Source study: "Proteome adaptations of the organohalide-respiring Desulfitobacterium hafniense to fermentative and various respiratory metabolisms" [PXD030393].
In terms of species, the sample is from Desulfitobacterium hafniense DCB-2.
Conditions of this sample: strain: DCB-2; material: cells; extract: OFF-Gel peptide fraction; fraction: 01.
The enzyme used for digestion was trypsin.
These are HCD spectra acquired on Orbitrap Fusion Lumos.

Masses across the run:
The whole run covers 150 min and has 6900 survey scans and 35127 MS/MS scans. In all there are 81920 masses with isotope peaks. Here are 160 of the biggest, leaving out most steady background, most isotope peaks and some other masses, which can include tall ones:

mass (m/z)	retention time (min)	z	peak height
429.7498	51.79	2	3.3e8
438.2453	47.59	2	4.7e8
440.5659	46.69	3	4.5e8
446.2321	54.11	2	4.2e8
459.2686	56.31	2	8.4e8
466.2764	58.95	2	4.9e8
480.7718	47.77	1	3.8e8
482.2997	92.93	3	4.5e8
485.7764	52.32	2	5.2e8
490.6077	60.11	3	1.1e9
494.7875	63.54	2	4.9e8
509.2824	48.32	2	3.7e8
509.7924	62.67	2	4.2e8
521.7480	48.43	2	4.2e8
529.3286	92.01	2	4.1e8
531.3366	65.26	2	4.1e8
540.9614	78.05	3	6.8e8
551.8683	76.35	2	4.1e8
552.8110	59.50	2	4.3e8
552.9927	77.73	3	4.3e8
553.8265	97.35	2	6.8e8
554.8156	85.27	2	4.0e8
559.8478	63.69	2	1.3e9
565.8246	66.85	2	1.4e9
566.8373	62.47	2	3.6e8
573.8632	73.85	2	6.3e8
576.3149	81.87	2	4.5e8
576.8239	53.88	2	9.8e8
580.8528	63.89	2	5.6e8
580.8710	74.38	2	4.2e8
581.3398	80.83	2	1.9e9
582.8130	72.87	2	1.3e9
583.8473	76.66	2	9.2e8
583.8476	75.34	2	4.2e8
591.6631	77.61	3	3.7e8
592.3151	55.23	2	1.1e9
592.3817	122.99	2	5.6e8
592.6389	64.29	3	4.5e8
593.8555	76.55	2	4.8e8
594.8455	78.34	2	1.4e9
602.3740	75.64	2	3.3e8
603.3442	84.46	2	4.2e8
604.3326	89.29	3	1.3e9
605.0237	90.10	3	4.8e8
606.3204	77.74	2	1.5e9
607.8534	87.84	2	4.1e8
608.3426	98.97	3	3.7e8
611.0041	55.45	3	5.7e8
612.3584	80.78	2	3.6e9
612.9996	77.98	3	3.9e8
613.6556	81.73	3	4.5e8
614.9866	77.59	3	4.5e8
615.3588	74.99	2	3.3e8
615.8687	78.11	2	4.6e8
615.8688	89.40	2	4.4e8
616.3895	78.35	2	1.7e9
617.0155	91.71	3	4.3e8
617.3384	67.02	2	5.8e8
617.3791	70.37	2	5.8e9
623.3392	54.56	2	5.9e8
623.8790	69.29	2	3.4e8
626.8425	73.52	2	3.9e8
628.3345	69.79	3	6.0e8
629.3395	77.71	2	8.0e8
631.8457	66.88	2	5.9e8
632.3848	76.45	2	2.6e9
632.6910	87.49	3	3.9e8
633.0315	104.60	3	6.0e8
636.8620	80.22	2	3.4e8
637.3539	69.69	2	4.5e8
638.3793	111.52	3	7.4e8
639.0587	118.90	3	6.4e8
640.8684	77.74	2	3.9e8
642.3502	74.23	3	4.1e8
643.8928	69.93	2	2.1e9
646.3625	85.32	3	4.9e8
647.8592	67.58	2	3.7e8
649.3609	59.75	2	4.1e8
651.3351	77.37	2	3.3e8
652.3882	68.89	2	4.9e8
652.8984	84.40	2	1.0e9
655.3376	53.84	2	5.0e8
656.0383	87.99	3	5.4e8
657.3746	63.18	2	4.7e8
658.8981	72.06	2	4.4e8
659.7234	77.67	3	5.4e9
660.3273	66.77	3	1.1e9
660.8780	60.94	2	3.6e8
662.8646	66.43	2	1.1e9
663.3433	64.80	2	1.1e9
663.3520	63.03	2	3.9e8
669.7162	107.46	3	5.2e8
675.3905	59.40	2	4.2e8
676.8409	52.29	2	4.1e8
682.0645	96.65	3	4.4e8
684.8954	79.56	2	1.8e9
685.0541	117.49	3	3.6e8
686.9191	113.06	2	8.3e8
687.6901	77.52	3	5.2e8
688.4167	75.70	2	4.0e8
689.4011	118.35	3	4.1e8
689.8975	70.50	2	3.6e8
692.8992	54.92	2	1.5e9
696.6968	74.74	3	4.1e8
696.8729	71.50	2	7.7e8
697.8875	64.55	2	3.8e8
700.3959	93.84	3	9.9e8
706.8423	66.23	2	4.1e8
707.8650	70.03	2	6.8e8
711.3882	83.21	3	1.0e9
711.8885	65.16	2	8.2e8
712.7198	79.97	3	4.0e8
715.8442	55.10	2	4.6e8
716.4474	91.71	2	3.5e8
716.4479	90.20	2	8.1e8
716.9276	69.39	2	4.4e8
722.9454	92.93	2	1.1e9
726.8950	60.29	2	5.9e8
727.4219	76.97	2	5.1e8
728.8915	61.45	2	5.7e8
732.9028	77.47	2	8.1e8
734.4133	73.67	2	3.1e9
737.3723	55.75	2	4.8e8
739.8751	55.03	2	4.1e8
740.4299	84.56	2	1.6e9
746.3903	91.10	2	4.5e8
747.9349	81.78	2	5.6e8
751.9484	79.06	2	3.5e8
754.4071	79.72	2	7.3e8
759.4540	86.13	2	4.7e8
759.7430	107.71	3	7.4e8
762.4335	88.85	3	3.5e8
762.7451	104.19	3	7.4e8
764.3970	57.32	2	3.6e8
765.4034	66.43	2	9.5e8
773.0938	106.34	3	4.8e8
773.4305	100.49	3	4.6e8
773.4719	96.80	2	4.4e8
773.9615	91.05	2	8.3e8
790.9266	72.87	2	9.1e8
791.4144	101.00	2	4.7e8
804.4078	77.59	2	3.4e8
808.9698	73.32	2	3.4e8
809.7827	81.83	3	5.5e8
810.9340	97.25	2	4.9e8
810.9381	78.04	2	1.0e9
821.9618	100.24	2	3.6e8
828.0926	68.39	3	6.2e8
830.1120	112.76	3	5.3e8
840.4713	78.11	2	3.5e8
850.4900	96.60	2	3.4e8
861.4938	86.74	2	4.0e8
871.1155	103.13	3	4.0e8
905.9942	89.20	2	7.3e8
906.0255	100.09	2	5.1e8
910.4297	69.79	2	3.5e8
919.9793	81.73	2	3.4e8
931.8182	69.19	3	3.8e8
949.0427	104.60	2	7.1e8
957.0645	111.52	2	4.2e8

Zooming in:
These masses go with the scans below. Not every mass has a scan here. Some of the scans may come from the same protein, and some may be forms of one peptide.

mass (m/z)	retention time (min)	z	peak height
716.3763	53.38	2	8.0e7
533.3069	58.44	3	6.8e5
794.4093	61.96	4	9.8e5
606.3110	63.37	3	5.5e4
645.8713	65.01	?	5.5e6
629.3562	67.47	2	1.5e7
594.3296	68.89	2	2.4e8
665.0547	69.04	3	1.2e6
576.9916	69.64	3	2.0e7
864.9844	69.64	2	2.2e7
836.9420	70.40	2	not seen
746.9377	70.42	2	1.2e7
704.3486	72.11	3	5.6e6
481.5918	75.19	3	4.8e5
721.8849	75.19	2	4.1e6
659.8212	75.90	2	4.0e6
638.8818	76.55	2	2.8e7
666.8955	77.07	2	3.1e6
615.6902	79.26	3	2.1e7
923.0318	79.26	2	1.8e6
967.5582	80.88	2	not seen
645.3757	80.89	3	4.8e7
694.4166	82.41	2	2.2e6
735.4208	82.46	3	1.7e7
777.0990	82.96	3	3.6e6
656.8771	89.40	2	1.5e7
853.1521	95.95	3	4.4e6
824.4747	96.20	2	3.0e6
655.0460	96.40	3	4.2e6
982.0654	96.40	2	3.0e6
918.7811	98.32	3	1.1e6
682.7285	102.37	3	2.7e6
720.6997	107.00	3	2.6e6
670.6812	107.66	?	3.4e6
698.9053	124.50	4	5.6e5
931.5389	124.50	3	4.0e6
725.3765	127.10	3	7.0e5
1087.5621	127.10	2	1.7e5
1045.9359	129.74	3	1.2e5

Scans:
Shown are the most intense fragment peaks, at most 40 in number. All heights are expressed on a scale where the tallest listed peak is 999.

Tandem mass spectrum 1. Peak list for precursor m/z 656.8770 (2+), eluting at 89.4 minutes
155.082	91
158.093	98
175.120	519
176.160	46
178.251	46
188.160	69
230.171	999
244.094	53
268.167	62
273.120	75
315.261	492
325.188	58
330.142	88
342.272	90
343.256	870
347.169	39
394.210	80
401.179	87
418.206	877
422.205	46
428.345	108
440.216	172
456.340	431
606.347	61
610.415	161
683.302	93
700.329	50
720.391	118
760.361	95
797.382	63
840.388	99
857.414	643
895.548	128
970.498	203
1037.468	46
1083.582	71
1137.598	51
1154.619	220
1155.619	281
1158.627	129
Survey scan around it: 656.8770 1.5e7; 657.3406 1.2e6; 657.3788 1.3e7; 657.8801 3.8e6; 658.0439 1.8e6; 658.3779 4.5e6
Assignment: [TMT6plex]-IIPGLGDAGDR - secure, 99%
Protein: Uracil phosphoribosyltransferase (upp, B8FZ68)
Labelled peaks: 175.120 = y1, 347.169 = y3, 418.206 = y4, 760.361 = y8, 857.414 = y9, 970.498 = y10, 343.256 = b1, 456.340 = b2, 610.415 = b4, 895.548 = b7, 158.093 = y1-17, 273.120 = y2-17, 330.142 = y3-17, 401.179 = y4-17, 840.388 = y9-17, 315.261 = a1, 428.345 = a2, 155.082 = int PG, 244.094 = int GDA, 268.167 = int IPG, 325.188 = int PGLG, 440.216 = int PGLGD, 230.171 = cleaved tag

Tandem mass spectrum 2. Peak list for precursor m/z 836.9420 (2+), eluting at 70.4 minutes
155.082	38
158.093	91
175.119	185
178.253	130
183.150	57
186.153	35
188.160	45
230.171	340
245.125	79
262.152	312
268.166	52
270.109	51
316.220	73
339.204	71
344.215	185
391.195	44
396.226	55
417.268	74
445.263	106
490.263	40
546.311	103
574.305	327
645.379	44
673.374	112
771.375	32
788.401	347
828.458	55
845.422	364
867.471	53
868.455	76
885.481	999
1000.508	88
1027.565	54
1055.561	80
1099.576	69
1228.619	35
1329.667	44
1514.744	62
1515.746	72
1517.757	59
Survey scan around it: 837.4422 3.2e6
Assignment: [TMT6plex]-NTEVDGPLQVESR - secure, 99%
Protein: UPF0182 protein DSY1630 (DSY1630, Q24X23)
Labelled peaks: 175.119 = y1, 262.152 = y2, 391.195 = y3, 490.263 = y4, 828.458 = y7, 885.481 = y8, 1000.508 = y9, 1099.576 = y10, 1228.619 = y11, 1329.667 = y12, 344.215 = b1, 445.263 = b2, 574.305 = b3, 673.374 = b4, 788.401 = b5, 845.422 = b6, 1055.561 = b8, 158.093 = y1-17, 245.125 = y2-17, 867.471 = y8-18, 868.455 = y8-17, 771.375 = b5-17, 316.220 = a1, 417.268 = a2, 546.311 = a3, 645.379 = a4, 1027.565 = a8, 155.082 = int GP, 268.166 = int GPL, 270.109 = int DGP, 339.204 = int PLQ, 396.226 = int GPLQ, 230.171 = cleaved tag

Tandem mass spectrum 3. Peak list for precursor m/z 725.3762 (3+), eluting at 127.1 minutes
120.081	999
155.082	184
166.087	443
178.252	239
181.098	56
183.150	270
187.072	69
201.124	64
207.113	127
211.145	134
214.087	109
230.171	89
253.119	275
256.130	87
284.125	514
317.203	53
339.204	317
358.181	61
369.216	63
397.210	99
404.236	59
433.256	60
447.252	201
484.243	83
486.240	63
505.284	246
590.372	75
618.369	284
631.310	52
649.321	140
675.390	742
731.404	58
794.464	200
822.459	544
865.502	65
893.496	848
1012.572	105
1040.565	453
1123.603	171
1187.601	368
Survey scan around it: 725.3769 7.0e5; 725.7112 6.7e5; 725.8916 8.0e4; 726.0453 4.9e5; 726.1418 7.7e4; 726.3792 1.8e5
Assignment: [TMT6plex]-SSTIGFAFM[Oxidation]PLQPGELSF - secure, 99%
Protein: S-layer domain protein (Dhaf_0491, B8FU09)
Labelled peaks: 166.087 = y1, 253.119 = y2, 649.321 = y6, 317.203 = b1, 404.236 = b2, 505.284 = b3, 618.369 = b4, 675.390 = b5, 822.459 = b6, 893.496 = b7, 1040.565 = b8, 1187.601 = b9, 631.310 = y6-18, 1123.603 = b9-64, 590.372 = a4, 794.464 = a6, 865.502 = a7, 1012.572 = a8, 155.082 = int PG, 183.150 = int PL-28, 187.072 = int GE, 201.124 = int LS, 211.145 = int PL, 284.125 = int PGE, 339.204 = int PLQ, 358.181 = int M[Oxidation]PL, 397.210 = int PGEL, 484.243 = int PGELS, 486.240 = int M[Oxidation]PLQ, 120.081 = imm F, 230.171 = cleaved tag

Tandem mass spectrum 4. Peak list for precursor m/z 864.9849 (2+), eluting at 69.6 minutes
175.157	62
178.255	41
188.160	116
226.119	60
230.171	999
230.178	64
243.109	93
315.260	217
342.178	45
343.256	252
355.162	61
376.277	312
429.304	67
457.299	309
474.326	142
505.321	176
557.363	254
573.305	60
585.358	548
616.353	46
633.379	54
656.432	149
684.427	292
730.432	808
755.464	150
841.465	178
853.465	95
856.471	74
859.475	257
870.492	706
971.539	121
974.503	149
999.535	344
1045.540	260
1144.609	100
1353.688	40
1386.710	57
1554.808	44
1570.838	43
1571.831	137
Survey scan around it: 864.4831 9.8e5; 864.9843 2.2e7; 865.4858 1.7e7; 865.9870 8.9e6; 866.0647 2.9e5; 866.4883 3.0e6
Assignment: [TMT6plex]-LNQVADEPQEK[TMT6plex] - secure, 99%
Protein: Putative formate dehydrogenase formation protein FdhE (Dhaf_4268, B8FUK3)
Labelled peaks: 376.277 = y1, 505.321 = y2, 633.379 = y3, 730.432 = y4, 859.475 = y5, 974.503 = y6, 1045.540 = y7, 1144.609 = y8, 1386.710 = y10, 343.256 = b1, 457.299 = b2, 585.358 = b3, 684.427 = b4, 755.464 = b5, 870.492 = b6, 999.535 = b7, 1353.688 = b10, 616.353 = y3-17, 841.465 = y5-18, 853.465 = b6-17, 315.260 = a1, 429.304 = a2, 557.363 = a3, 656.432 = a4, 971.539 = a7, 856.471 = parent-17^2, 226.119 = int PQ, 243.109 = int NQ, 342.178 = int NQV, 355.162 = int EPQ, 230.171 = cleaved tag

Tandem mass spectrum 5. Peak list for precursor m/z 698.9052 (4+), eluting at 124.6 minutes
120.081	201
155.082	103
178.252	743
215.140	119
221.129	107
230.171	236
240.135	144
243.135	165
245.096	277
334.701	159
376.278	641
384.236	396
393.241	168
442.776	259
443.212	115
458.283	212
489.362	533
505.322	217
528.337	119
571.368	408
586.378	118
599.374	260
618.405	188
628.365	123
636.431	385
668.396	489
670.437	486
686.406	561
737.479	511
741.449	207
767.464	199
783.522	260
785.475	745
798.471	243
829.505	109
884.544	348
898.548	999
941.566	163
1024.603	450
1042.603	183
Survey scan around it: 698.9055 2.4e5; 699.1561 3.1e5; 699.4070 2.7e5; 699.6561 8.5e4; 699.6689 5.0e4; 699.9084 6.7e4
Assignment: [TMT6plex]-DLIVIDPM[Oxidation]LATGGSATAAITFLK[TMT6plex] - probable, 90%
Protein: Uracil phosphoribosyltransferase (upp, B8FZ68)
Labelled peaks: 376.278 = y1, 489.362 = y2, 636.431 = y3, 737.479 = y4, 458.283 = b2, 571.368 = b3, 670.437 = b4, 783.522 = b5, 898.548 = b6, 120.081 = imm F, 230.171 = cleaved tag

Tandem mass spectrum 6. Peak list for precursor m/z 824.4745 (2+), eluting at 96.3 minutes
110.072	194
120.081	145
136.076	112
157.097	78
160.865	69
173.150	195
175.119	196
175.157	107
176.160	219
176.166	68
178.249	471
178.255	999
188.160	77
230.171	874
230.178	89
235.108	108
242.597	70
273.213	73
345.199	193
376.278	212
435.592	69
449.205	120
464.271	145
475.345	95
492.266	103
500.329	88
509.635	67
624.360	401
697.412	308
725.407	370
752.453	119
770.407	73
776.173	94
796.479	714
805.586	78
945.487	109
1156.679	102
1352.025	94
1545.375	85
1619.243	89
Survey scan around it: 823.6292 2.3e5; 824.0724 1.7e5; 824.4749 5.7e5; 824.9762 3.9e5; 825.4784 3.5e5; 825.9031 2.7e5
Assignment: [TMT6plex]-DFPLQDVEVK[TMT6plex] - probable, 90%
Protein: Uracil phosphoribosyltransferase (upp, B8FZ68)
Labelled peaks: 376.278 = y1, 475.345 = y2, 1156.679 = y8, 345.199 = b1, 492.266 = b2, 945.487 = b6, 464.271 = a2, 120.081 = imm F, 230.171 = cleaved tag

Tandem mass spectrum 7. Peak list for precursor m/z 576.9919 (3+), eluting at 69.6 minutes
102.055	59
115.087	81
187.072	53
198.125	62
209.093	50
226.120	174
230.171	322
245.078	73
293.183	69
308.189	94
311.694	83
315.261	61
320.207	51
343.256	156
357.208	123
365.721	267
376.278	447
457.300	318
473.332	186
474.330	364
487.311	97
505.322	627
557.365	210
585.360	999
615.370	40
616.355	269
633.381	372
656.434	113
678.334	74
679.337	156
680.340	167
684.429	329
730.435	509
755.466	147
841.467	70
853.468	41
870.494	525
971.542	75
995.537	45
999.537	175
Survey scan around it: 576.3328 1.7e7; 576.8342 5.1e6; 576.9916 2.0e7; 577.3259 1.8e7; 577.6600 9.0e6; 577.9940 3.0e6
The same neutral mass as scan 4, in a different charge state and at about the same time. Shared peaks include scan 4's b4, b5, b6, b7, y1, y2, y3 and y4.
Assignment: [TMT6plex]-LNQVADEPQEK[TMT6plex] - secure, 99%
Protein: Putative formate dehydrogenase formation protein FdhE (Dhaf_4268, B8FUK3)
Labelled peaks: 376.278 = y1, 505.322 = y2, 633.381 = y3, 730.435 = y4, 365.721 = y4^2, 343.256 = b1, 457.300 = b2, 585.360 = b3, 684.429 = b4, 755.466 = b5, 870.494 = b6, 999.537 = b7, 487.311 = y2-18, 615.370 = y3-18, 616.355 = y3-17, 308.189 = y3-18^2, 357.208 = y4-17^2, 841.467 = y5-18, 853.468 = b6-17, 315.261 = a1, 557.365 = a3, 656.434 = a4, 971.542 = a7, 187.072 = int AD, 198.125 = int PQ-28, 226.120 = int PQ, 245.078 = int DE, 102.055 = imm E, 230.171 = cleaved tag

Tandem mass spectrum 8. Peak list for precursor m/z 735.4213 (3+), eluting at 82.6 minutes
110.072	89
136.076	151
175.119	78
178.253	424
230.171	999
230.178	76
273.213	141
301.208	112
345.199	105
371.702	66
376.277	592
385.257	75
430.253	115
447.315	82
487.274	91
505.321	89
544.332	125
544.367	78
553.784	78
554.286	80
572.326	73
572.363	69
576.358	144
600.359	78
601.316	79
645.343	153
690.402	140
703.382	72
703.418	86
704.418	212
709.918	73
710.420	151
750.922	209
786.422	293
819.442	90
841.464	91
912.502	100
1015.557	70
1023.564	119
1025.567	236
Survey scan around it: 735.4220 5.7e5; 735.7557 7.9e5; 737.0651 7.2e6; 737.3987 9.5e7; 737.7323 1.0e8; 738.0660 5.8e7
Assignment: [TMT6plex]-AEGIADK[TMT6plex]LEDQAEK[TMT6plex] - secure, 99%
Protein: Protein O-D-mannosyltransferase (Dhaf_4667, B8FXR3)
Labelled peaks: 376.277 = y1, 505.321 = y2, 576.358 = y3, 704.418 = y4, 819.442 = y5, 709.918 = y8^2, 301.208 = b1, 430.253 = b2, 487.274 = b3, 600.359 = b4, 786.422 = b6, 750.922 = b10^2, 841.464 = b12-18^2, 273.213 = a1, 572.363 = a4, 544.332 = int ADK[TMT6plex], 230.171 = cleaved tag

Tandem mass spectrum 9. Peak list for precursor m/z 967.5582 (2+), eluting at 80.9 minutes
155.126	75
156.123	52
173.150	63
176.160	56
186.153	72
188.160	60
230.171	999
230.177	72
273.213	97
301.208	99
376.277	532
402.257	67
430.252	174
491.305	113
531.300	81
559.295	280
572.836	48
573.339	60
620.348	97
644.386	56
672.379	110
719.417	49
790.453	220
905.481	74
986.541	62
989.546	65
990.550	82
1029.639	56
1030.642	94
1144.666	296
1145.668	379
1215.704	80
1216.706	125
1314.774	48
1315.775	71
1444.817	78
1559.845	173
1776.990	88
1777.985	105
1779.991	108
Assignment: [TMT6plex]-AEELK[TMT6plex]DAVEDK[TMT6plex] - secure, 99%
Protein: Protein O-D-mannosyltransferase (Dhaf_4667, B8FXR3)
Labelled peaks: 376.277 = y1, 491.305 = y2, 620.348 = y3, 719.417 = y4, 790.453 = y5, 905.481 = y6, 301.208 = b1, 430.252 = b2, 559.295 = b3, 672.379 = b4, 1029.639 = b5, 1144.666 = b6, 572.836 = b6^2, 1215.704 = b7, 1314.774 = b8, 273.213 = a1, 402.257 = a2, 531.300 = a3, 644.386 = a4, 230.171 = cleaved tag, 573.339 = b6^2 M+1, 1145.668 = b6 M+1, 1315.775 = b8 M+1

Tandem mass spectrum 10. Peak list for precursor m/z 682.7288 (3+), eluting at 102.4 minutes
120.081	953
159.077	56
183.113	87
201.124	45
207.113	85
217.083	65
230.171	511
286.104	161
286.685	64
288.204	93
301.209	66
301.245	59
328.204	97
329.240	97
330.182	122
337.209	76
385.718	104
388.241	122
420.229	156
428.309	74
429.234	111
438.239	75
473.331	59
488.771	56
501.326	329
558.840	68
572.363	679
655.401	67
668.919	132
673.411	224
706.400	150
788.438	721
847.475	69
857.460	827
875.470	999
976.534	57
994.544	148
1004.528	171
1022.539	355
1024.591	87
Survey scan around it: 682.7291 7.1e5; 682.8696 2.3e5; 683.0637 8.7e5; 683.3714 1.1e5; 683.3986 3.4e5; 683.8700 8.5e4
Assignment: [TMT6plex]-K[TMT6plex]LSVDDLVWEDIR - probable, 90%
Protein: Putative formate dehydrogenase formation protein FdhE (Dhaf_4268, B8FUK3)
Labelled peaks: 288.204 = y2, 501.326 = b5^2, 558.840 = b6^2, 230.171 = cleaved tag

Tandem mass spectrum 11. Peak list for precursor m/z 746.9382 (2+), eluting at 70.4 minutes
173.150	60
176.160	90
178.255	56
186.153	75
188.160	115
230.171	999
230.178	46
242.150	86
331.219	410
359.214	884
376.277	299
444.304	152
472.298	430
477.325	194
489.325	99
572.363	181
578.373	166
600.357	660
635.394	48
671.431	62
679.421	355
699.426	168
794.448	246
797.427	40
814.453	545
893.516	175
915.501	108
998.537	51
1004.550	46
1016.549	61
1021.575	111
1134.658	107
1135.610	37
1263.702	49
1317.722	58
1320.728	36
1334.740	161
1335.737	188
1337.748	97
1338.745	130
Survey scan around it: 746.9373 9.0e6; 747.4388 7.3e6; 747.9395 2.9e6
Assignment: [TMT6plex]-ELQVDTTTK[TMT6plex] - secure, 99%
Protein: Diadenylate cyclase (dacA, B8FX09)
Labelled peaks: 376.277 = y1, 477.325 = y2, 578.373 = y3, 679.421 = y4, 794.448 = y5, 893.516 = y6, 1021.575 = y7, 1134.658 = y8, 359.214 = b1, 472.298 = b2, 600.357 = b3, 699.426 = b4, 814.453 = b5, 915.501 = b6, 1016.549 = b7, 1004.550 = y7-17, 797.427 = b5-17, 998.537 = b7-18, 331.219 = a1, 444.304 = a2, 572.363 = a3, 671.431 = a4, 242.150 = int LQ, 230.171 = cleaved tag

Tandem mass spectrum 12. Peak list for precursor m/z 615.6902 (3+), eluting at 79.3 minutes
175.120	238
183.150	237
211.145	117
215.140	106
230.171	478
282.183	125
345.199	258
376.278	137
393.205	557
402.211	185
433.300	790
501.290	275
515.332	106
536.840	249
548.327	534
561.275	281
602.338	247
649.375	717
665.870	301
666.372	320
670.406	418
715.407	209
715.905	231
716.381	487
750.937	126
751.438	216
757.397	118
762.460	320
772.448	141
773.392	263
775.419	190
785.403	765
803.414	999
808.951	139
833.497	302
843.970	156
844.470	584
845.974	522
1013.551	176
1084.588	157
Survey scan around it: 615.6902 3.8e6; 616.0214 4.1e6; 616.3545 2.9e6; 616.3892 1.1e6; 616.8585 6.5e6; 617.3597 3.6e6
Assignment: [TMT6plex]-DLAEDK[TMT6plex]AEVIAGR - probable, 90%
Protein: Protein O-D-mannosyltransferase (Dhaf_4667, B8FXR3)
Labelled peaks: 175.120 = y1, 515.332 = y5, 715.407 = y7, 536.840 = y8^2, 750.937 = y12^2, 345.199 = b1, 773.392 = b5, 665.870 = b8^2, 230.171 = cleaved tag, 666.372 = b8^2 M+1, 751.438 = y12^2 M+1

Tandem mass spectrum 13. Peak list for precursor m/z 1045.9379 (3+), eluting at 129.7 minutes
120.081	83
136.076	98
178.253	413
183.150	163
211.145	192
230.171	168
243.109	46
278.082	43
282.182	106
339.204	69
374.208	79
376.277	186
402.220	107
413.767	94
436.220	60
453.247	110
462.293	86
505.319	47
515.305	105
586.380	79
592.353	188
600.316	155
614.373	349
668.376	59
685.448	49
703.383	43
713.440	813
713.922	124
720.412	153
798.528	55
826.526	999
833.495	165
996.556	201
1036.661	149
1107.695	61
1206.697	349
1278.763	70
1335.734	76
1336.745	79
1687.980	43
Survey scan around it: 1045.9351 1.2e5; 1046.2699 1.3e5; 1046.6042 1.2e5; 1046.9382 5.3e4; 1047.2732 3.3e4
Assignment: [TMT6plex]-GDLVVLPLAGNFLYVEPIYLQSEK[TMT6plex] - secure, 99%
Protein: UPF0182 protein DSY1630 (DSY1630, Q24X23)
Labelled peaks: 376.277 = y1, 505.319 = y2, 592.353 = y3, 720.412 = y4, 833.495 = y5, 996.556 = y6, 1206.697 = y8, 1335.734 = y9, 668.376 = y9^2, 402.220 = b2, 515.305 = b3, 614.373 = b4, 713.440 = b5, 826.526 = b6, 1036.661 = b8, 1107.695 = b9, 1278.763 = b11, 703.383 = y4-17, 586.380 = a4, 685.448 = a5, 798.528 = a6, 183.150 = int LP-28, 211.145 = int LP, 243.109 = int AGN, 282.182 = int PLA, 339.204 = int PLAG, 374.208 = int PIY, 453.247 = int PLAGN, 600.316 = int PLAGNF, 120.081 = imm F, 136.076 = imm Y, 230.171 = cleaved tag, 1336.745 = y9 M+1

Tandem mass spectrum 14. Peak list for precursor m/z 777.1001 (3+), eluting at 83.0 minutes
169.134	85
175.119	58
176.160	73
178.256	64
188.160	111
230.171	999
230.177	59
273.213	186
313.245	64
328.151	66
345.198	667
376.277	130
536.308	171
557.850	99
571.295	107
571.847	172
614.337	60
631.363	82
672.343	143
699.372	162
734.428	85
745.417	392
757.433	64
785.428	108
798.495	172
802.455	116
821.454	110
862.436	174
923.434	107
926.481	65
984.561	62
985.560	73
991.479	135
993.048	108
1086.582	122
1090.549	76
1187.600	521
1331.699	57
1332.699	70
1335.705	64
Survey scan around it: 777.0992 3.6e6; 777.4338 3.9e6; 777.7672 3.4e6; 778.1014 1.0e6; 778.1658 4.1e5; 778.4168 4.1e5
Assignment: [TMT6plex]-DPETLK[TMT6plex]PVEYYC[Carbamidomethyl]K[TMT6plex] - secure, 99%
Protein: Uracil phosphoribosyltransferase (upp, B8FZ68)
Labelled peaks: 376.277 = y1, 536.308 = y2, 699.372 = y3, 862.436 = y4, 991.479 = y5, 1090.549 = y6, 1187.600 = y7, 993.048 = y12^2, 345.198 = b1, 571.295 = b3, 672.343 = b4, 785.428 = b5, 571.847 = b6^2, 734.428 = b9^2, 757.433 = a5, 328.151 = int PET, 798.495 = int PETLK[TMT6plex], 230.171 = cleaved tag

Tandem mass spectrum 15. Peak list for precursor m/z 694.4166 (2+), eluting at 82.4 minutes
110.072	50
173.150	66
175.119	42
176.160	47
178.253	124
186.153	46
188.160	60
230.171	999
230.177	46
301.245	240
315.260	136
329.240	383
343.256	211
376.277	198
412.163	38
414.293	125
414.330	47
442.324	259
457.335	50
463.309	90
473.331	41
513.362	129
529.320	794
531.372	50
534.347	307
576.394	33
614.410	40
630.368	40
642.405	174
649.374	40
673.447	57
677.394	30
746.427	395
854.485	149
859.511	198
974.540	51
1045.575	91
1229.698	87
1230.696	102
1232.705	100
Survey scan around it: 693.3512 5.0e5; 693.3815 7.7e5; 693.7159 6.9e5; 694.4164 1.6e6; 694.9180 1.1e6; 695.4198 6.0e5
Assignment: [TMT6plex]-LAN[Deamidated]LPDASK[TMT6plex] - secure, 99%
Protein: Uncharacterized protein (Dhaf_2993, B8FYU3)
Labelled peaks: 376.277 = y1, 463.309 = y2, 534.347 = y3, 649.374 = y4, 746.427 = y5, 859.511 = y6, 974.540 = y7, 1045.575 = y8, 343.256 = b1, 414.293 = b2, 529.320 = b3, 642.405 = b4, 854.485 = b6, 315.260 = a1, 614.410 = a4, 230.171 = cleaved tag

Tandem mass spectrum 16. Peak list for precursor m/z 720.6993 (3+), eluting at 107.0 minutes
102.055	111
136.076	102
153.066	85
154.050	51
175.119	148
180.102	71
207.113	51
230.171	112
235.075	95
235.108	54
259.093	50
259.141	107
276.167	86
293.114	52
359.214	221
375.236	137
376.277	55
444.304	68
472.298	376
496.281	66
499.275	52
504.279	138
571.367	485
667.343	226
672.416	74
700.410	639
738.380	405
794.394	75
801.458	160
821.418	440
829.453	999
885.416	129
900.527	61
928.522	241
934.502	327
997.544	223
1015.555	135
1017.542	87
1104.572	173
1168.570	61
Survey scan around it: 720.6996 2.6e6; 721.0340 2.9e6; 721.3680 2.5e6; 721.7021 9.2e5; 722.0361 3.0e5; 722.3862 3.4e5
Assignment: [TMT6plex]-ELVEEVSM[Oxidation]LM[Oxidation]AYEVTR - secure, 99%
Protein: Uracil phosphoribosyltransferase (upp, B8FZ68)
Labelled peaks: 175.119 = y1, 276.167 = y2, 375.236 = y3, 504.279 = y4, 667.343 = y5, 738.380 = y6, 885.416 = y7, 359.214 = b1, 472.298 = b2, 571.367 = b3, 700.410 = b4, 829.453 = b5, 928.522 = b6, 1015.555 = b7, 259.141 = y2-17, 821.418 = y7-64, 934.502 = y8-64, 1168.570 = y10-64, 997.544 = b7-18, 444.304 = a2, 672.416 = a4, 801.458 = a5, 900.527 = a6, 207.113 = int AY-28, 235.075 = int SM[Oxidation], 235.108 = int AY, 259.093 = int EE, 293.114 = int YE, 102.055 = imm E, 136.076 = imm Y, 230.171 = cleaved tag

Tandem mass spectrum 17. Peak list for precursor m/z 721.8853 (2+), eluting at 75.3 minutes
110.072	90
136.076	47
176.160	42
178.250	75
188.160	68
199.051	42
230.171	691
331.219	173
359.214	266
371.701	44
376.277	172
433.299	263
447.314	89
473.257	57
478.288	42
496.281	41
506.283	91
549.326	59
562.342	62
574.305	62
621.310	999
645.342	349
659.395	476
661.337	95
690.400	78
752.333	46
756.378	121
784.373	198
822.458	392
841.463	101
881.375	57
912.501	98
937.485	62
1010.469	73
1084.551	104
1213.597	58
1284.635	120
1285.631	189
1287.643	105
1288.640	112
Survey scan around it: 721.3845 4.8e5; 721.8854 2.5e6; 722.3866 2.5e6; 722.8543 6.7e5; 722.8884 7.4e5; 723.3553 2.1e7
Assignment: [TMT6plex]-EFDYPEGK[TMT6plex] - secure, 99%
Protein: UPF0182 protein DSY1630 (DSY1630, Q24X23)
Labelled peaks: 376.277 = y1, 433.299 = y2, 562.342 = y3, 659.395 = y4, 822.458 = y5, 937.485 = y6, 1084.551 = y7, 359.214 = b1, 506.283 = b2, 621.310 = b3, 784.373 = b4, 1010.469 = b6, 331.219 = a1, 478.288 = a2, 756.378 = a4, 136.076 = imm Y, 230.171 = cleaved tag

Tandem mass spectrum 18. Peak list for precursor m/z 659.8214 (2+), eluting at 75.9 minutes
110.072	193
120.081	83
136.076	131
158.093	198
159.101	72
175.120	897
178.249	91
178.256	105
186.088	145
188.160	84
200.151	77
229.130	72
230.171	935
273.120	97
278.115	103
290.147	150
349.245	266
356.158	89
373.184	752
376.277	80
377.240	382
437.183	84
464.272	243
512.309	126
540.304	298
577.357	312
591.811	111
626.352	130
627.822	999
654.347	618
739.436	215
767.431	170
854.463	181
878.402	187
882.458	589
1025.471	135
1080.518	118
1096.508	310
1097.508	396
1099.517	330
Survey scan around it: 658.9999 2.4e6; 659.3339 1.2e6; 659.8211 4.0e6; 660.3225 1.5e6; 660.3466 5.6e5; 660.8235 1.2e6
Assignment: [TMT6plex]-FYNIDM[Oxidation]DR - secure, 99%
Protein: UPF0182 protein DSY1630 (DSY1630, Q24X23)
Labelled peaks: 175.120 = y1, 290.147 = y2, 437.183 = y3, 377.240 = b1, 540.304 = b2, 654.347 = b3, 767.431 = b4, 882.458 = b5, 158.093 = y1-17, 273.120 = y2-17, 373.184 = y3-64, 878.402 = y7-64, 1080.518 = b7-64, 349.245 = a1, 512.309 = a2, 626.352 = a3, 739.436 = a4, 854.463 = a5, 627.822 = parent-64^2, 120.081 = imm F, 136.076 = imm Y, 230.171 = cleaved tag

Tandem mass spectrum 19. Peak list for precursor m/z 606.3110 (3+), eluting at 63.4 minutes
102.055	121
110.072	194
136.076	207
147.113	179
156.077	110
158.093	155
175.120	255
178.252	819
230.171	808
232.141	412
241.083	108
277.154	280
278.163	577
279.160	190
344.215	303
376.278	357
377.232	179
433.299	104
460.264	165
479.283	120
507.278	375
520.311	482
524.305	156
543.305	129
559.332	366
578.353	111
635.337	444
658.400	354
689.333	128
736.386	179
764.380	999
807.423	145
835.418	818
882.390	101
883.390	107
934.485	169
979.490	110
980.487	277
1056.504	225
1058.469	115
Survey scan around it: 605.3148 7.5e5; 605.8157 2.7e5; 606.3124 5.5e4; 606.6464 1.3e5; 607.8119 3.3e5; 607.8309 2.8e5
Assignment: [TMT6plex]-AYNAENYQEEK[TMT6plex] - outside chance, 30%; alternatively other - favoured, 70%
Protein: ABC transporter related (Dhaf_2359, B8FTF5), if the peptide is right
Labelled peaks: 376.278 = y1, 102.055 = imm E, 136.076 = imm Y, 230.171 = cleaved tag

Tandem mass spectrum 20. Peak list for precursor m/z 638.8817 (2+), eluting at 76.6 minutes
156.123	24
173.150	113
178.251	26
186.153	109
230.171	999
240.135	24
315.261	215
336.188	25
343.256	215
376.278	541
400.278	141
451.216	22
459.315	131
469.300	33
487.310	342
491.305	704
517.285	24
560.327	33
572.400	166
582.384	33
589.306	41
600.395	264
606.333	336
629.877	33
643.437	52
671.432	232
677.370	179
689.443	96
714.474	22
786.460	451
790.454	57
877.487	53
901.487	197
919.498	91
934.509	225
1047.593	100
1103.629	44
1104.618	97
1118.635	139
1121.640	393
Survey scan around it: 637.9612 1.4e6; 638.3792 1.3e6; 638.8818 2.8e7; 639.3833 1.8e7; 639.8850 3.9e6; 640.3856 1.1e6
Assignment: [TMT6plex]-LGSLEGDK[TMT6plex] - favoured, 65%; alternatively [TMT6plex]-LGLSEGDK[TMT6plex] - outside chance, 5%; alternatively other - outside chance, 30%
These differ by one swap of neighbours.
Labelled peaks (first sequence): 376.278 = y1, 491.305 = y2, 677.370 = y4, 790.454 = y5, 877.487 = y6, 934.509 = y7, 343.256 = b1, 400.278 = b2, 487.310 = b3, 600.395 = b4, 786.460 = b6, 901.487 = b7, 469.300 = b3-18, 582.384 = b4-18, 315.261 = a1, 459.315 = a3, 572.400 = a4, 629.877 = parent-18^2, 230.171 = cleaved tag

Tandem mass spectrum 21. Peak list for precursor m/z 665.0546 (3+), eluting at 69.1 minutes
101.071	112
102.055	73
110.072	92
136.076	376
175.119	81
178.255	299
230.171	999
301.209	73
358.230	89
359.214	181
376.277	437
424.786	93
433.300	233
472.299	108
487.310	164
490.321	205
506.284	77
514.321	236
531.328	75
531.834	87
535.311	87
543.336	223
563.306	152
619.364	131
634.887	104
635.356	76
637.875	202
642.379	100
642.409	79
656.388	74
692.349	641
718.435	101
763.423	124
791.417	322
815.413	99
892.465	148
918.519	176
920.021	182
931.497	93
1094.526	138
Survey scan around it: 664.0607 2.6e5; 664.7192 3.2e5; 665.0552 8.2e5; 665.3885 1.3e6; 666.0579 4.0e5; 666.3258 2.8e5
Assignment: [TMT6plex]-K[TMT6plex]ITGDSVDVEGGK[TMT6plex] at M+1 - probable, 90%
Protein: UPF0182 protein DSY1630 (DSY1630, Q24X23)
Labelled peaks: 376.277 = y1, 433.300 = y2, 490.321 = y3, 619.364 = y4, 718.435 = y5, 487.310 = b5^2, 637.875 = b8^2, 102.055 = imm E, 230.171 = cleaved tag

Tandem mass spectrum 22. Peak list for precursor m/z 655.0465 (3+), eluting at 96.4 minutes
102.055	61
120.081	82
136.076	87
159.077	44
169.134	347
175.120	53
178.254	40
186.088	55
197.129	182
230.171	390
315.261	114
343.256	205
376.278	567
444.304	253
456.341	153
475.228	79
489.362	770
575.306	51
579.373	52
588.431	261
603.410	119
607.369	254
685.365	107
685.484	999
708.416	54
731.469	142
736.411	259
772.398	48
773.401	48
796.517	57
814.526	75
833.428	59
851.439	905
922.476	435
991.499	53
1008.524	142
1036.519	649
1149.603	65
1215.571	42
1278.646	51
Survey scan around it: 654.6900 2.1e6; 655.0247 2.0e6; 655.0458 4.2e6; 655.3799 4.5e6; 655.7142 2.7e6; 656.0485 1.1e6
Assignment: [TMT6plex]-ITYEDANLEPVIK[TMT6plex] - secure, 99%
Protein: S-layer domain protein (Dhaf_0491, B8FU09)
Labelled peaks: 376.278 = y1, 489.362 = y2, 588.431 = y3, 685.484 = y4, 814.526 = y5, 343.256 = b1, 444.304 = b2, 607.369 = b3, 736.411 = b4, 851.439 = b5, 922.476 = b6, 1036.519 = b7, 1149.603 = b8, 1278.646 = b9, 796.517 = y5-18, 833.428 = b5-18, 315.261 = a1, 579.373 = a3, 708.416 = a4, 1008.524 = a7, 169.134 = int PV-28, 186.088 = int AN, 197.129 = int PV, 102.055 = imm E, 136.076 = imm Y, 230.171 = cleaved tag

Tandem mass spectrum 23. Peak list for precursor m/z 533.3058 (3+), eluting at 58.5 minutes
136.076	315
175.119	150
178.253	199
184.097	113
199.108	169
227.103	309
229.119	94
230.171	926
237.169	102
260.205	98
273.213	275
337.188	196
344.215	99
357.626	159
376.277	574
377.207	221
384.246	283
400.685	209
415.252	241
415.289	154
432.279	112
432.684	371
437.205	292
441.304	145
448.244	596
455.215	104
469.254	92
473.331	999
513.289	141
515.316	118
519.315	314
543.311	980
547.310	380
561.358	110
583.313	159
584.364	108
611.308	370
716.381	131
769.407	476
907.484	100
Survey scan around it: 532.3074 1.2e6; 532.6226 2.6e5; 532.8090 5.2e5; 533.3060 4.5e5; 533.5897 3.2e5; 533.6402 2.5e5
Assignment: [TMT6plex]-NAQPEVEQPK[TMT6plex] - secure, 99%
Protein: Uncharacterized protein (Dhaf_2584, B8FVA2)
Labelled peaks: 376.277 = y1, 473.331 = y2, 237.169 = y2^2, 344.215 = b1, 415.252 = b2, 543.311 = b3, 769.407 = b5, 584.364 = y3-17, 515.316 = a3, 455.215 = int PEVE, 230.171 = cleaved tag

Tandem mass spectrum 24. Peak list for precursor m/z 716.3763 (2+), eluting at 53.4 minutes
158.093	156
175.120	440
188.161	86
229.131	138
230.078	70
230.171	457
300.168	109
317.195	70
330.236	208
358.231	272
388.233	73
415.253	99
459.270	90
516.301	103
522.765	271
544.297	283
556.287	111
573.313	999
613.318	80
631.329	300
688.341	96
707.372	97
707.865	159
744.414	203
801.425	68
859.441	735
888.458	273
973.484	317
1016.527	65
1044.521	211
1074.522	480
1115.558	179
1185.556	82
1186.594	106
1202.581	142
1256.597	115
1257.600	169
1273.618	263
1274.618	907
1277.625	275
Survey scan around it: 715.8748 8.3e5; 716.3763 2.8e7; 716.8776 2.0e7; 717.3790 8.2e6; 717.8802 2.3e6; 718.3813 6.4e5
Assignment: [TMT6plex]-QGESLDNAAAAR - secure, 99%
Protein: Putative formate dehydrogenase formation protein FdhE (Dhaf_4268, B8FUK3)
Labelled peaks: 175.120 = y1, 317.195 = y3, 388.233 = y4, 459.270 = y5, 573.313 = y6, 688.341 = y7, 801.425 = y8, 888.458 = y9, 1074.522 = y11, 358.231 = b1, 415.253 = b2, 544.297 = b3, 631.329 = b4, 744.414 = b5, 859.441 = b6, 973.484 = b7, 1044.521 = b8, 1115.558 = b9, 1186.594 = b10, 158.093 = y1-17, 229.131 = y2-17, 300.168 = y3-17, 556.287 = y6-17, 613.318 = b4-18, 330.236 = a1, 516.301 = a3, 1016.527 = a8, 707.372 = parent-18^2, 707.865 = parent-17^2, 230.078 = int DN, 230.171 = cleaved tag

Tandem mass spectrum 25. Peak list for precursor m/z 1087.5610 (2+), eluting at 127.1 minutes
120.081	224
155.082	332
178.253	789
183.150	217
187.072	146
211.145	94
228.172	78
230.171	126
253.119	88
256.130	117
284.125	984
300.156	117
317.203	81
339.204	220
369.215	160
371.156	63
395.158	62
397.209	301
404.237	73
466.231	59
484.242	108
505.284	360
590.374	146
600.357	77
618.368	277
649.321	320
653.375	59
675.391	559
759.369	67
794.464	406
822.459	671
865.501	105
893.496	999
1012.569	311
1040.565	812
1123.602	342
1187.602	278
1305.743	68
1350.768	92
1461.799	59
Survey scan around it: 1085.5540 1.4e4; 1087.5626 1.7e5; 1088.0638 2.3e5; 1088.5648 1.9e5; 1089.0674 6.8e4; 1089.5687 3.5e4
The same neutral mass as scan 3, in a different charge state and at about the same time. Recurring here: scan 3's b4, b5, b6, b7, b8, b9, y2 and y6.
Assignment: [TMT6plex]-SSTIGFAFM[Oxidation]PLQPGELSF - secure, 99%
Protein: S-layer domain protein (Dhaf_0491, B8FU09)
Labelled peaks: 253.119 = y2, 649.321 = y6, 317.203 = b1, 404.237 = b2, 505.284 = b3, 618.368 = b4, 675.391 = b5, 822.459 = b6, 893.496 = b7, 1040.565 = b8, 1187.602 = b9, 759.369 = y7-18, 600.357 = b4-18, 1123.602 = b9-64, 1461.799 = b12-64, 590.374 = a4, 794.464 = a6, 865.501 = a7, 1012.569 = a8, 155.082 = int PG, 183.150 = int PL-28, 187.072 = int GE, 211.145 = int PL, 284.125 = int PGE, 300.156 = int GEL, 339.204 = int PLQ, 397.209 = int PGEL, 484.242 = int PGELS, 120.081 = imm F, 230.171 = cleaved tag

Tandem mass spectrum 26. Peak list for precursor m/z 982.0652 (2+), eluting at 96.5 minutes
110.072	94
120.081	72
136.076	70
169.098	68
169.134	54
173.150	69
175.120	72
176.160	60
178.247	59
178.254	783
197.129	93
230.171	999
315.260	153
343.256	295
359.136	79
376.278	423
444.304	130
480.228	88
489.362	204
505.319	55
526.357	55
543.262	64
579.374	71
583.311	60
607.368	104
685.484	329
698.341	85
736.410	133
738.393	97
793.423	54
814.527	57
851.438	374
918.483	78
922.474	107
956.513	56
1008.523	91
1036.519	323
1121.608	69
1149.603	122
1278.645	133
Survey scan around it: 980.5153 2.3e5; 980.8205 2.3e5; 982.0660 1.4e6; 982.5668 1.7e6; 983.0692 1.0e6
The same neutral mass as scan 22, at another charge and at about the same time. Shared peaks include scan 22's b6, b7, b8, b9, y1, y2, y4 and y5.
Assignment: [TMT6plex]-ITYEDANLEPVIK[TMT6plex] - secure, 99%
Protein: S-layer domain protein (Dhaf_0491, B8FU09)
Labelled peaks: 376.278 = y1, 489.362 = y2, 685.484 = y4, 814.527 = y5, 343.256 = b1, 444.304 = b2, 607.368 = b3, 736.410 = b4, 851.438 = b5, 922.474 = b6, 1036.519 = b7, 1149.603 = b8, 1278.645 = b9, 315.260 = a1, 579.374 = a3, 1008.523 = a7, 1121.608 = a8, 169.134 = int PV-28, 197.129 = int PV, 136.076 = imm Y, 230.171 = cleaved tag

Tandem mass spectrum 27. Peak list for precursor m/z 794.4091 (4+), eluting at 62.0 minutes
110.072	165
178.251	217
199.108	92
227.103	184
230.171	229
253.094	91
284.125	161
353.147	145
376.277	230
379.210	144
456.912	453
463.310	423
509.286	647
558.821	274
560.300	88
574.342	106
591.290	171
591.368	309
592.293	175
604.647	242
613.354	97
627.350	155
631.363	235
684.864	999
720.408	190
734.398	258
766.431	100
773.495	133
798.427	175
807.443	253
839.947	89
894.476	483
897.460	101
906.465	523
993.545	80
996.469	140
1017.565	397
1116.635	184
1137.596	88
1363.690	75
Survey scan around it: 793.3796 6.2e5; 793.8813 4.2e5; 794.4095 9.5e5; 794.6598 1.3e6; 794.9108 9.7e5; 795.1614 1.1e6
Assignment: [TMT6plex]-K[TMT6plex]ADEDVHDVQTDPEGSVSSEQSK[TMT6plex] - secure, 99%
Protein: a variant or close relative of UPF0182 protein DSY1630 (DSY1630, Q24X23)
Labelled peaks: 376.277 = y1, 463.310 = y2, 591.368 = y3, 720.408 = y4, 807.443 = y5, 894.476 = y6, 993.545 = y7, 1137.596 = y9, 1363.690 = y11, 773.495 = b3, 1017.565 = b5, 509.286 = b5^2, 1116.635 = b6, 558.821 = b6^2, 627.350 = b7^2, 684.864 = b8^2, 456.912 = b8^3, 734.398 = b9^2, 798.427 = b10^2, 906.465 = b12^2, 604.647 = b12^3, 574.342 = y3-17, 560.300 = y9-18^2, 839.947 = b11-18^2, 897.460 = b12-18^2, 199.108 = int PE-28, 227.103 = int PE, 253.094 = int HD, 284.125 = int PEG, 110.072 = imm H, 230.171 = cleaved tag

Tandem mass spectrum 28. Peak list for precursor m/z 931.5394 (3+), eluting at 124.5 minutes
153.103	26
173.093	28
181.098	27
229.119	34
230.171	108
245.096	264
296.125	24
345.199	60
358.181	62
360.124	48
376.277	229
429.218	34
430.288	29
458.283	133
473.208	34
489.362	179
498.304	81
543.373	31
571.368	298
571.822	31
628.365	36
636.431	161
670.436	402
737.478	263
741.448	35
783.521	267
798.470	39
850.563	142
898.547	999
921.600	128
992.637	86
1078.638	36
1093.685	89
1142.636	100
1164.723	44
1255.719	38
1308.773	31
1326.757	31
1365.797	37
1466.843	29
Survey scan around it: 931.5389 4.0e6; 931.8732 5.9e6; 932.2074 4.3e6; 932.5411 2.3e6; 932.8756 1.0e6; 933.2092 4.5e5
The same neutral mass as scan 5, in a different charge state and at about the same time. The peaks in common include scan 5's b3, b4, b5, b6, y1, y2, y3 and y4.
Assignment: [TMT6plex]-DLIVIDPM[Oxidation]LATGGSATAAITFLK[TMT6plex] - secure, 99%
Protein: Uracil phosphoribosyltransferase (upp, B8FZ68)
Labelled peaks: 376.277 = y1, 489.362 = y2, 636.431 = y3, 737.478 = y4, 850.563 = y5, 921.600 = y6, 992.637 = y7, 1093.685 = y8, 1164.723 = y9, 1308.773 = y11, 1365.797 = y12, 1466.843 = y13, 345.199 = b1, 458.283 = b2, 571.368 = b3, 670.436 = b4, 783.521 = b5, 898.547 = b6, 1142.636 = b8, 1255.719 = b9, 1326.757 = b10, 1078.638 = b8-64, 430.288 = a2, 543.373 = a3, 173.093 = int AT, 229.119 = int ID, 245.096 = int PM[Oxidation], 358.181 = int PM[Oxidation]L, 360.124 = int DPM[Oxidation], 429.218 = int PM[Oxidation]LA, 473.208 = int IDPM[Oxidation], 230.171 = cleaved tag

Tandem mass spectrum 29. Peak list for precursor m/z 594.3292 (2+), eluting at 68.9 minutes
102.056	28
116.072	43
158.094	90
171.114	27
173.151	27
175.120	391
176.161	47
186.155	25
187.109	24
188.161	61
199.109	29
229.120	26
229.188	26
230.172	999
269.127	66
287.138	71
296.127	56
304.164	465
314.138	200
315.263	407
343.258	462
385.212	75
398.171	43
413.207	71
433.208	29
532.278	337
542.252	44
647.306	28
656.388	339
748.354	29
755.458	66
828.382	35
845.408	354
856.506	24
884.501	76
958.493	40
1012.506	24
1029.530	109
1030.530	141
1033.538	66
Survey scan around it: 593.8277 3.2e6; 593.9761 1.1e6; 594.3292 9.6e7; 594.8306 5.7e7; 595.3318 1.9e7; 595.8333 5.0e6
Assignment: [TMT6plex]-LPTDVEER - secure, 99%
Protein: Uracil phosphoribosyltransferase (upp, B8FZ68)
Labelled peaks: 175.120 = y1, 304.164 = y2, 433.208 = y3, 532.278 = y4, 647.306 = y5, 748.354 = y6, 845.408 = y7, 343.258 = b1, 656.388 = b4, 755.458 = b5, 884.501 = b6, 158.094 = y1-17, 287.138 = y2-17, 828.382 = y7-17, 315.263 = a1, 856.506 = a6, 171.114 = int PT-28, 199.109 = int PT, 229.120 = int VE, 296.127 = int PTD-18, 314.138 = int PTD, 413.207 = int PTDV, 542.252 = int PTDVE, 102.056 = imm E, 230.172 = cleaved tag

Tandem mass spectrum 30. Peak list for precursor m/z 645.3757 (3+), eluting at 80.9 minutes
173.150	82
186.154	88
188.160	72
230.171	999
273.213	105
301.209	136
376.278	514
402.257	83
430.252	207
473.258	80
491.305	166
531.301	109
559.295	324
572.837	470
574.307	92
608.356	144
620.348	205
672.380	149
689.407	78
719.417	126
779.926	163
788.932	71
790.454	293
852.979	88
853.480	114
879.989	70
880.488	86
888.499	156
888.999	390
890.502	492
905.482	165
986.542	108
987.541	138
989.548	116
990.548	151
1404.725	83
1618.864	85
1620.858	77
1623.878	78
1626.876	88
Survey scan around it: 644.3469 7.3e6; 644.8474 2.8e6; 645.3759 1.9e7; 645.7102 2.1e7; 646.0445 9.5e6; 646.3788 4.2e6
The same neutral mass as scan 9, at another charge and at about the same time. The peaks in common include that scan's b4, b6^2, y1, y2, y3, y4, y5 and y6.
Assignment: [TMT6plex]-AEELK[TMT6plex]DAVEDK[TMT6plex] - secure, 99%
Protein: Protein O-D-mannosyltransferase (Dhaf_4667, B8FXR3)
Labelled peaks: 376.278 = y1, 491.305 = y2, 620.348 = y3, 719.417 = y4, 790.454 = y5, 905.482 = y6, 301.209 = b1, 430.252 = b2, 559.295 = b3, 672.380 = b4, 572.837 = b6^2, 608.356 = b7^2, 779.926 = b10^2, 273.213 = a1, 402.257 = a2, 531.301 = a3, 230.171 = cleaved tag

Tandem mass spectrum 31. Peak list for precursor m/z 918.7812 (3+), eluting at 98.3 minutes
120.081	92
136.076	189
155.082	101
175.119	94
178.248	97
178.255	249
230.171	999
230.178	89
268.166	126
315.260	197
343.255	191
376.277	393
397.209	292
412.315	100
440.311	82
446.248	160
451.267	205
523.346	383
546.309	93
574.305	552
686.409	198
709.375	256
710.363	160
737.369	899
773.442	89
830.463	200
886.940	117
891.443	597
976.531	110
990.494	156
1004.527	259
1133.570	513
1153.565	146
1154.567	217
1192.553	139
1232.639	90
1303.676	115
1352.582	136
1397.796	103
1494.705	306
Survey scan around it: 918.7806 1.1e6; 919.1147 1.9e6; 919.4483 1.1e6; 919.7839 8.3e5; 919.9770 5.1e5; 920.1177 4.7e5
Assignment: [TMT6plex]-SEQYPGLEVAVC[Carbamidomethyl]SDC[Carbamidomethyl]GSYFK[TMT6plex] - secure, 99%
Protein: Putative formate dehydrogenase formation protein FdhE (Dhaf_4268, B8FUK3)
Labelled peaks: 376.277 = y1, 523.346 = y2, 686.409 = y3, 773.442 = y4, 830.463 = y5, 990.494 = y6, 1192.553 = y8, 1352.582 = y9, 446.248 = b2, 574.305 = b3, 737.369 = b4, 891.443 = b6, 1004.527 = b7, 1133.570 = b8, 1232.639 = b9, 1303.676 = b10, 546.309 = a3, 709.375 = a4, 976.531 = a7, 155.082 = int PG, 268.166 = int PGL, 397.209 = int PGLE, 120.081 = imm F, 136.076 = imm Y, 230.171 = cleaved tag

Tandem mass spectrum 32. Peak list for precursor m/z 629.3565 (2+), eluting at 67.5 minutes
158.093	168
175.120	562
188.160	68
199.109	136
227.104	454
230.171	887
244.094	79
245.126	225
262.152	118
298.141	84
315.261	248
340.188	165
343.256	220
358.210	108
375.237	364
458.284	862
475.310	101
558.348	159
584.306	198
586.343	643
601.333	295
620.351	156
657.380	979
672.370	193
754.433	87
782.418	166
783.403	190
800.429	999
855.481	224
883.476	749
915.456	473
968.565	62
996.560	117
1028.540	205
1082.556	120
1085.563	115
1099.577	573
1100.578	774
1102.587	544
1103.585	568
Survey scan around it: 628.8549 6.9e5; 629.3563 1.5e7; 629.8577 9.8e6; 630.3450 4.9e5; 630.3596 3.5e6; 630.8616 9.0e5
Assignment: [TMT6plex]-IDQAPEISR - secure, 99%
Protein: a variant or close relative of UPF0182 protein DSY1630 (DSY1630, Q24X23)
Labelled peaks: 175.120 = y1, 262.152 = y2, 375.237 = y3, 601.333 = y5, 672.370 = y6, 800.429 = y7, 915.456 = y8, 343.256 = b1, 458.284 = b2, 586.343 = b3, 657.380 = b4, 754.433 = b5, 883.476 = b6, 996.560 = b7, 158.093 = y1-17, 245.126 = y2-17, 358.210 = y3-17, 584.306 = y5-17, 782.418 = y7-18, 783.403 = y7-17, 315.261 = a1, 558.348 = a3, 855.481 = a6, 968.565 = a7, 620.351 = parent-18^2, 199.109 = int PE-28, 227.104 = int PE, 244.094 = int DQ, 298.141 = int APE, 340.188 = int PEI, 230.171 = cleaved tag

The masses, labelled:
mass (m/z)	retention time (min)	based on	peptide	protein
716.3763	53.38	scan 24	[TMT6plex]-QGESLDNAAAAR	Putative formate dehydrogenase formation protein FdhE (B8FUK3)
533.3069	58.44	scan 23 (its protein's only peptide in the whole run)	[TMT6plex]-NAQPEVEQPK[TMT6plex]	Uncharacterized protein (B8FVA2) (rests on one peptide)
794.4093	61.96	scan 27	[TMT6plex]-K[TMT6plex]ADEDVHDVQTDPEGSVSSEQSK[TMT6plex]	a variant or close relative of DSY1630
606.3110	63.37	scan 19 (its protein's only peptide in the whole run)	[TMT6plex]-AYNAENYQEEK[TMT6plex] (only a guess)	ABC transporter related (B8FTF5), if the peptide is right (rests on one peptide)
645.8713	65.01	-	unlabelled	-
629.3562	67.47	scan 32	[TMT6plex]-IDQAPEISR	a variant or close relative of DSY1630
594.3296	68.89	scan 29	[TMT6plex]-LPTDVEER	upp
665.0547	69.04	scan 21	[TMT6plex]-K[TMT6plex]ITGDSVDVEGGK[TMT6plex] at M+1	DSY1630
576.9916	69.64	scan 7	[TMT6plex]-LNQVADEPQEK[TMT6plex]	Putative formate dehydrogenase formation protein FdhE (B8FUK3)
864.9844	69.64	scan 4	[TMT6plex]-LNQVADEPQEK[TMT6plex]	Putative formate dehydrogenase formation protein FdhE (B8FUK3)
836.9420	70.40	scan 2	[TMT6plex]-NTEVDGPLQVESR	DSY1630
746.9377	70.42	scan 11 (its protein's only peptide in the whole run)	[TMT6plex]-ELQVDTTTK[TMT6plex]	dacA (rests on one peptide)
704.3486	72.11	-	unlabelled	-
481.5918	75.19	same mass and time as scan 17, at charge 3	[TMT6plex]-EFDYPEGK[TMT6plex]	DSY1630
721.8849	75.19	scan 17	[TMT6plex]-EFDYPEGK[TMT6plex]	DSY1630
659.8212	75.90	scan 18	[TMT6plex]-FYNIDM[Oxidation]DR	DSY1630
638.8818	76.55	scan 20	[TMT6plex]-LGSLEGDK[TMT6plex] (uncertain)	-
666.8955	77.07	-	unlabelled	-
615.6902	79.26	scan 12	[TMT6plex]-DLAEDK[TMT6plex]AEVIAGR	Protein O-D-mannosyltransferase (B8FXR3)
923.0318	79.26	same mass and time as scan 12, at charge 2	[TMT6plex]-DLAEDK[TMT6plex]AEVIAGR	Protein O-D-mannosyltransferase (B8FXR3)
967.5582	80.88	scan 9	[TMT6plex]-AEELK[TMT6plex]DAVEDK[TMT6plex]	Protein O-D-mannosyltransferase (B8FXR3)
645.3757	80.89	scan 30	[TMT6plex]-AEELK[TMT6plex]DAVEDK[TMT6plex]	Protein O-D-mannosyltransferase (B8FXR3)
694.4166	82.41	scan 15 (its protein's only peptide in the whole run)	[TMT6plex]-LAN[Deamidated]LPDASK[TMT6plex]	Uncharacterized protein (B8FYU3) (rests on one peptide)
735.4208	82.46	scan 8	[TMT6plex]-AEGIADK[TMT6plex]LEDQAEK[TMT6plex]	Protein O-D-mannosyltransferase (B8FXR3)
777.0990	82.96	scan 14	[TMT6plex]-DPETLK[TMT6plex]PVEYYC[Carbamidomethyl]K[TMT6plex]	upp
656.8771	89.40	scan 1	[TMT6plex]-IIPGLGDAGDR	upp
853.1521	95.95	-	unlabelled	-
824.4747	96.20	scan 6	[TMT6plex]-DFPLQDVEVK[TMT6plex]	upp
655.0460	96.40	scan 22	[TMT6plex]-ITYEDANLEPVIK[TMT6plex]	S-layer domain protein (B8FU09)
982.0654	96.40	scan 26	[TMT6plex]-ITYEDANLEPVIK[TMT6plex]	S-layer domain protein (B8FU09)
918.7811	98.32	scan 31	[TMT6plex]-SEQYPGLEVAVC[Carbamidomethyl]SDC[Carbamidomethyl]GSYFK[TMT6plex]	Putative formate dehydrogenase formation protein FdhE (B8FUK3)
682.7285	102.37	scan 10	[TMT6plex]-K[TMT6plex]LSVDDLVWEDIR	Putative formate dehydrogenase formation protein FdhE (B8FUK3)
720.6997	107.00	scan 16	[TMT6plex]-ELVEEVSM[Oxidation]LM[Oxidation]AYEVTR	upp
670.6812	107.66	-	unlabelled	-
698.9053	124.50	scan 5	[TMT6plex]-DLIVIDPM[Oxidation]LATGGSATAAITFLK[TMT6plex]	upp
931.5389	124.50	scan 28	[TMT6plex]-DLIVIDPM[Oxidation]LATGGSATAAITFLK[TMT6plex]	upp
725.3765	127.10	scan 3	[TMT6plex]-SSTIGFAFM[Oxidation]PLQPGELSF	S-layer domain protein (B8FU09)
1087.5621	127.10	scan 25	[TMT6plex]-SSTIGFAFM[Oxidation]PLQPGELSF	S-layer domain protein (B8FU09)
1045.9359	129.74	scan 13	[TMT6plex]-GDLVVLPLAGNFLYVEPIYLQSEK[TMT6plex]	DSY1630

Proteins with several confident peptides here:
- Scans 1, 5, 6, 14, 16, 28 and 29: 6 peptides of Uracil phosphoribosyltransferase (upp, B8FZ68). These scans cover residues 31-56, 105-148 and 194-204 of its 209 residues.
- Scans 2, 13, 17, 18, 21, 27 and 32: 7 peptides of UPF0182 protein DSY1630 (DSY1630, Q24X23) or of its close relatives.
- Scans 3, 22, 25 and 26: 2 peptides of S-layer domain protein (Dhaf_0491, B8FU09). These scans cover residues 724-741 and 745-757 of its 857 residues.
- Scans 4, 7, 10, 24 and 31: 4 peptides of Putative formate dehydrogenase formation protein FdhE (Dhaf_4268, B8FUK3). These scans cover residues 70-80, 92-103, 186-205 and 211-223 of its 242 residues.
- Scans 8, 9, 12 and 30: 3 peptides of Protein O-D-mannosyltransferase (Dhaf_4667, B8FXR3). These scans cover residues 44-56 and 75-99 of its 113 residues.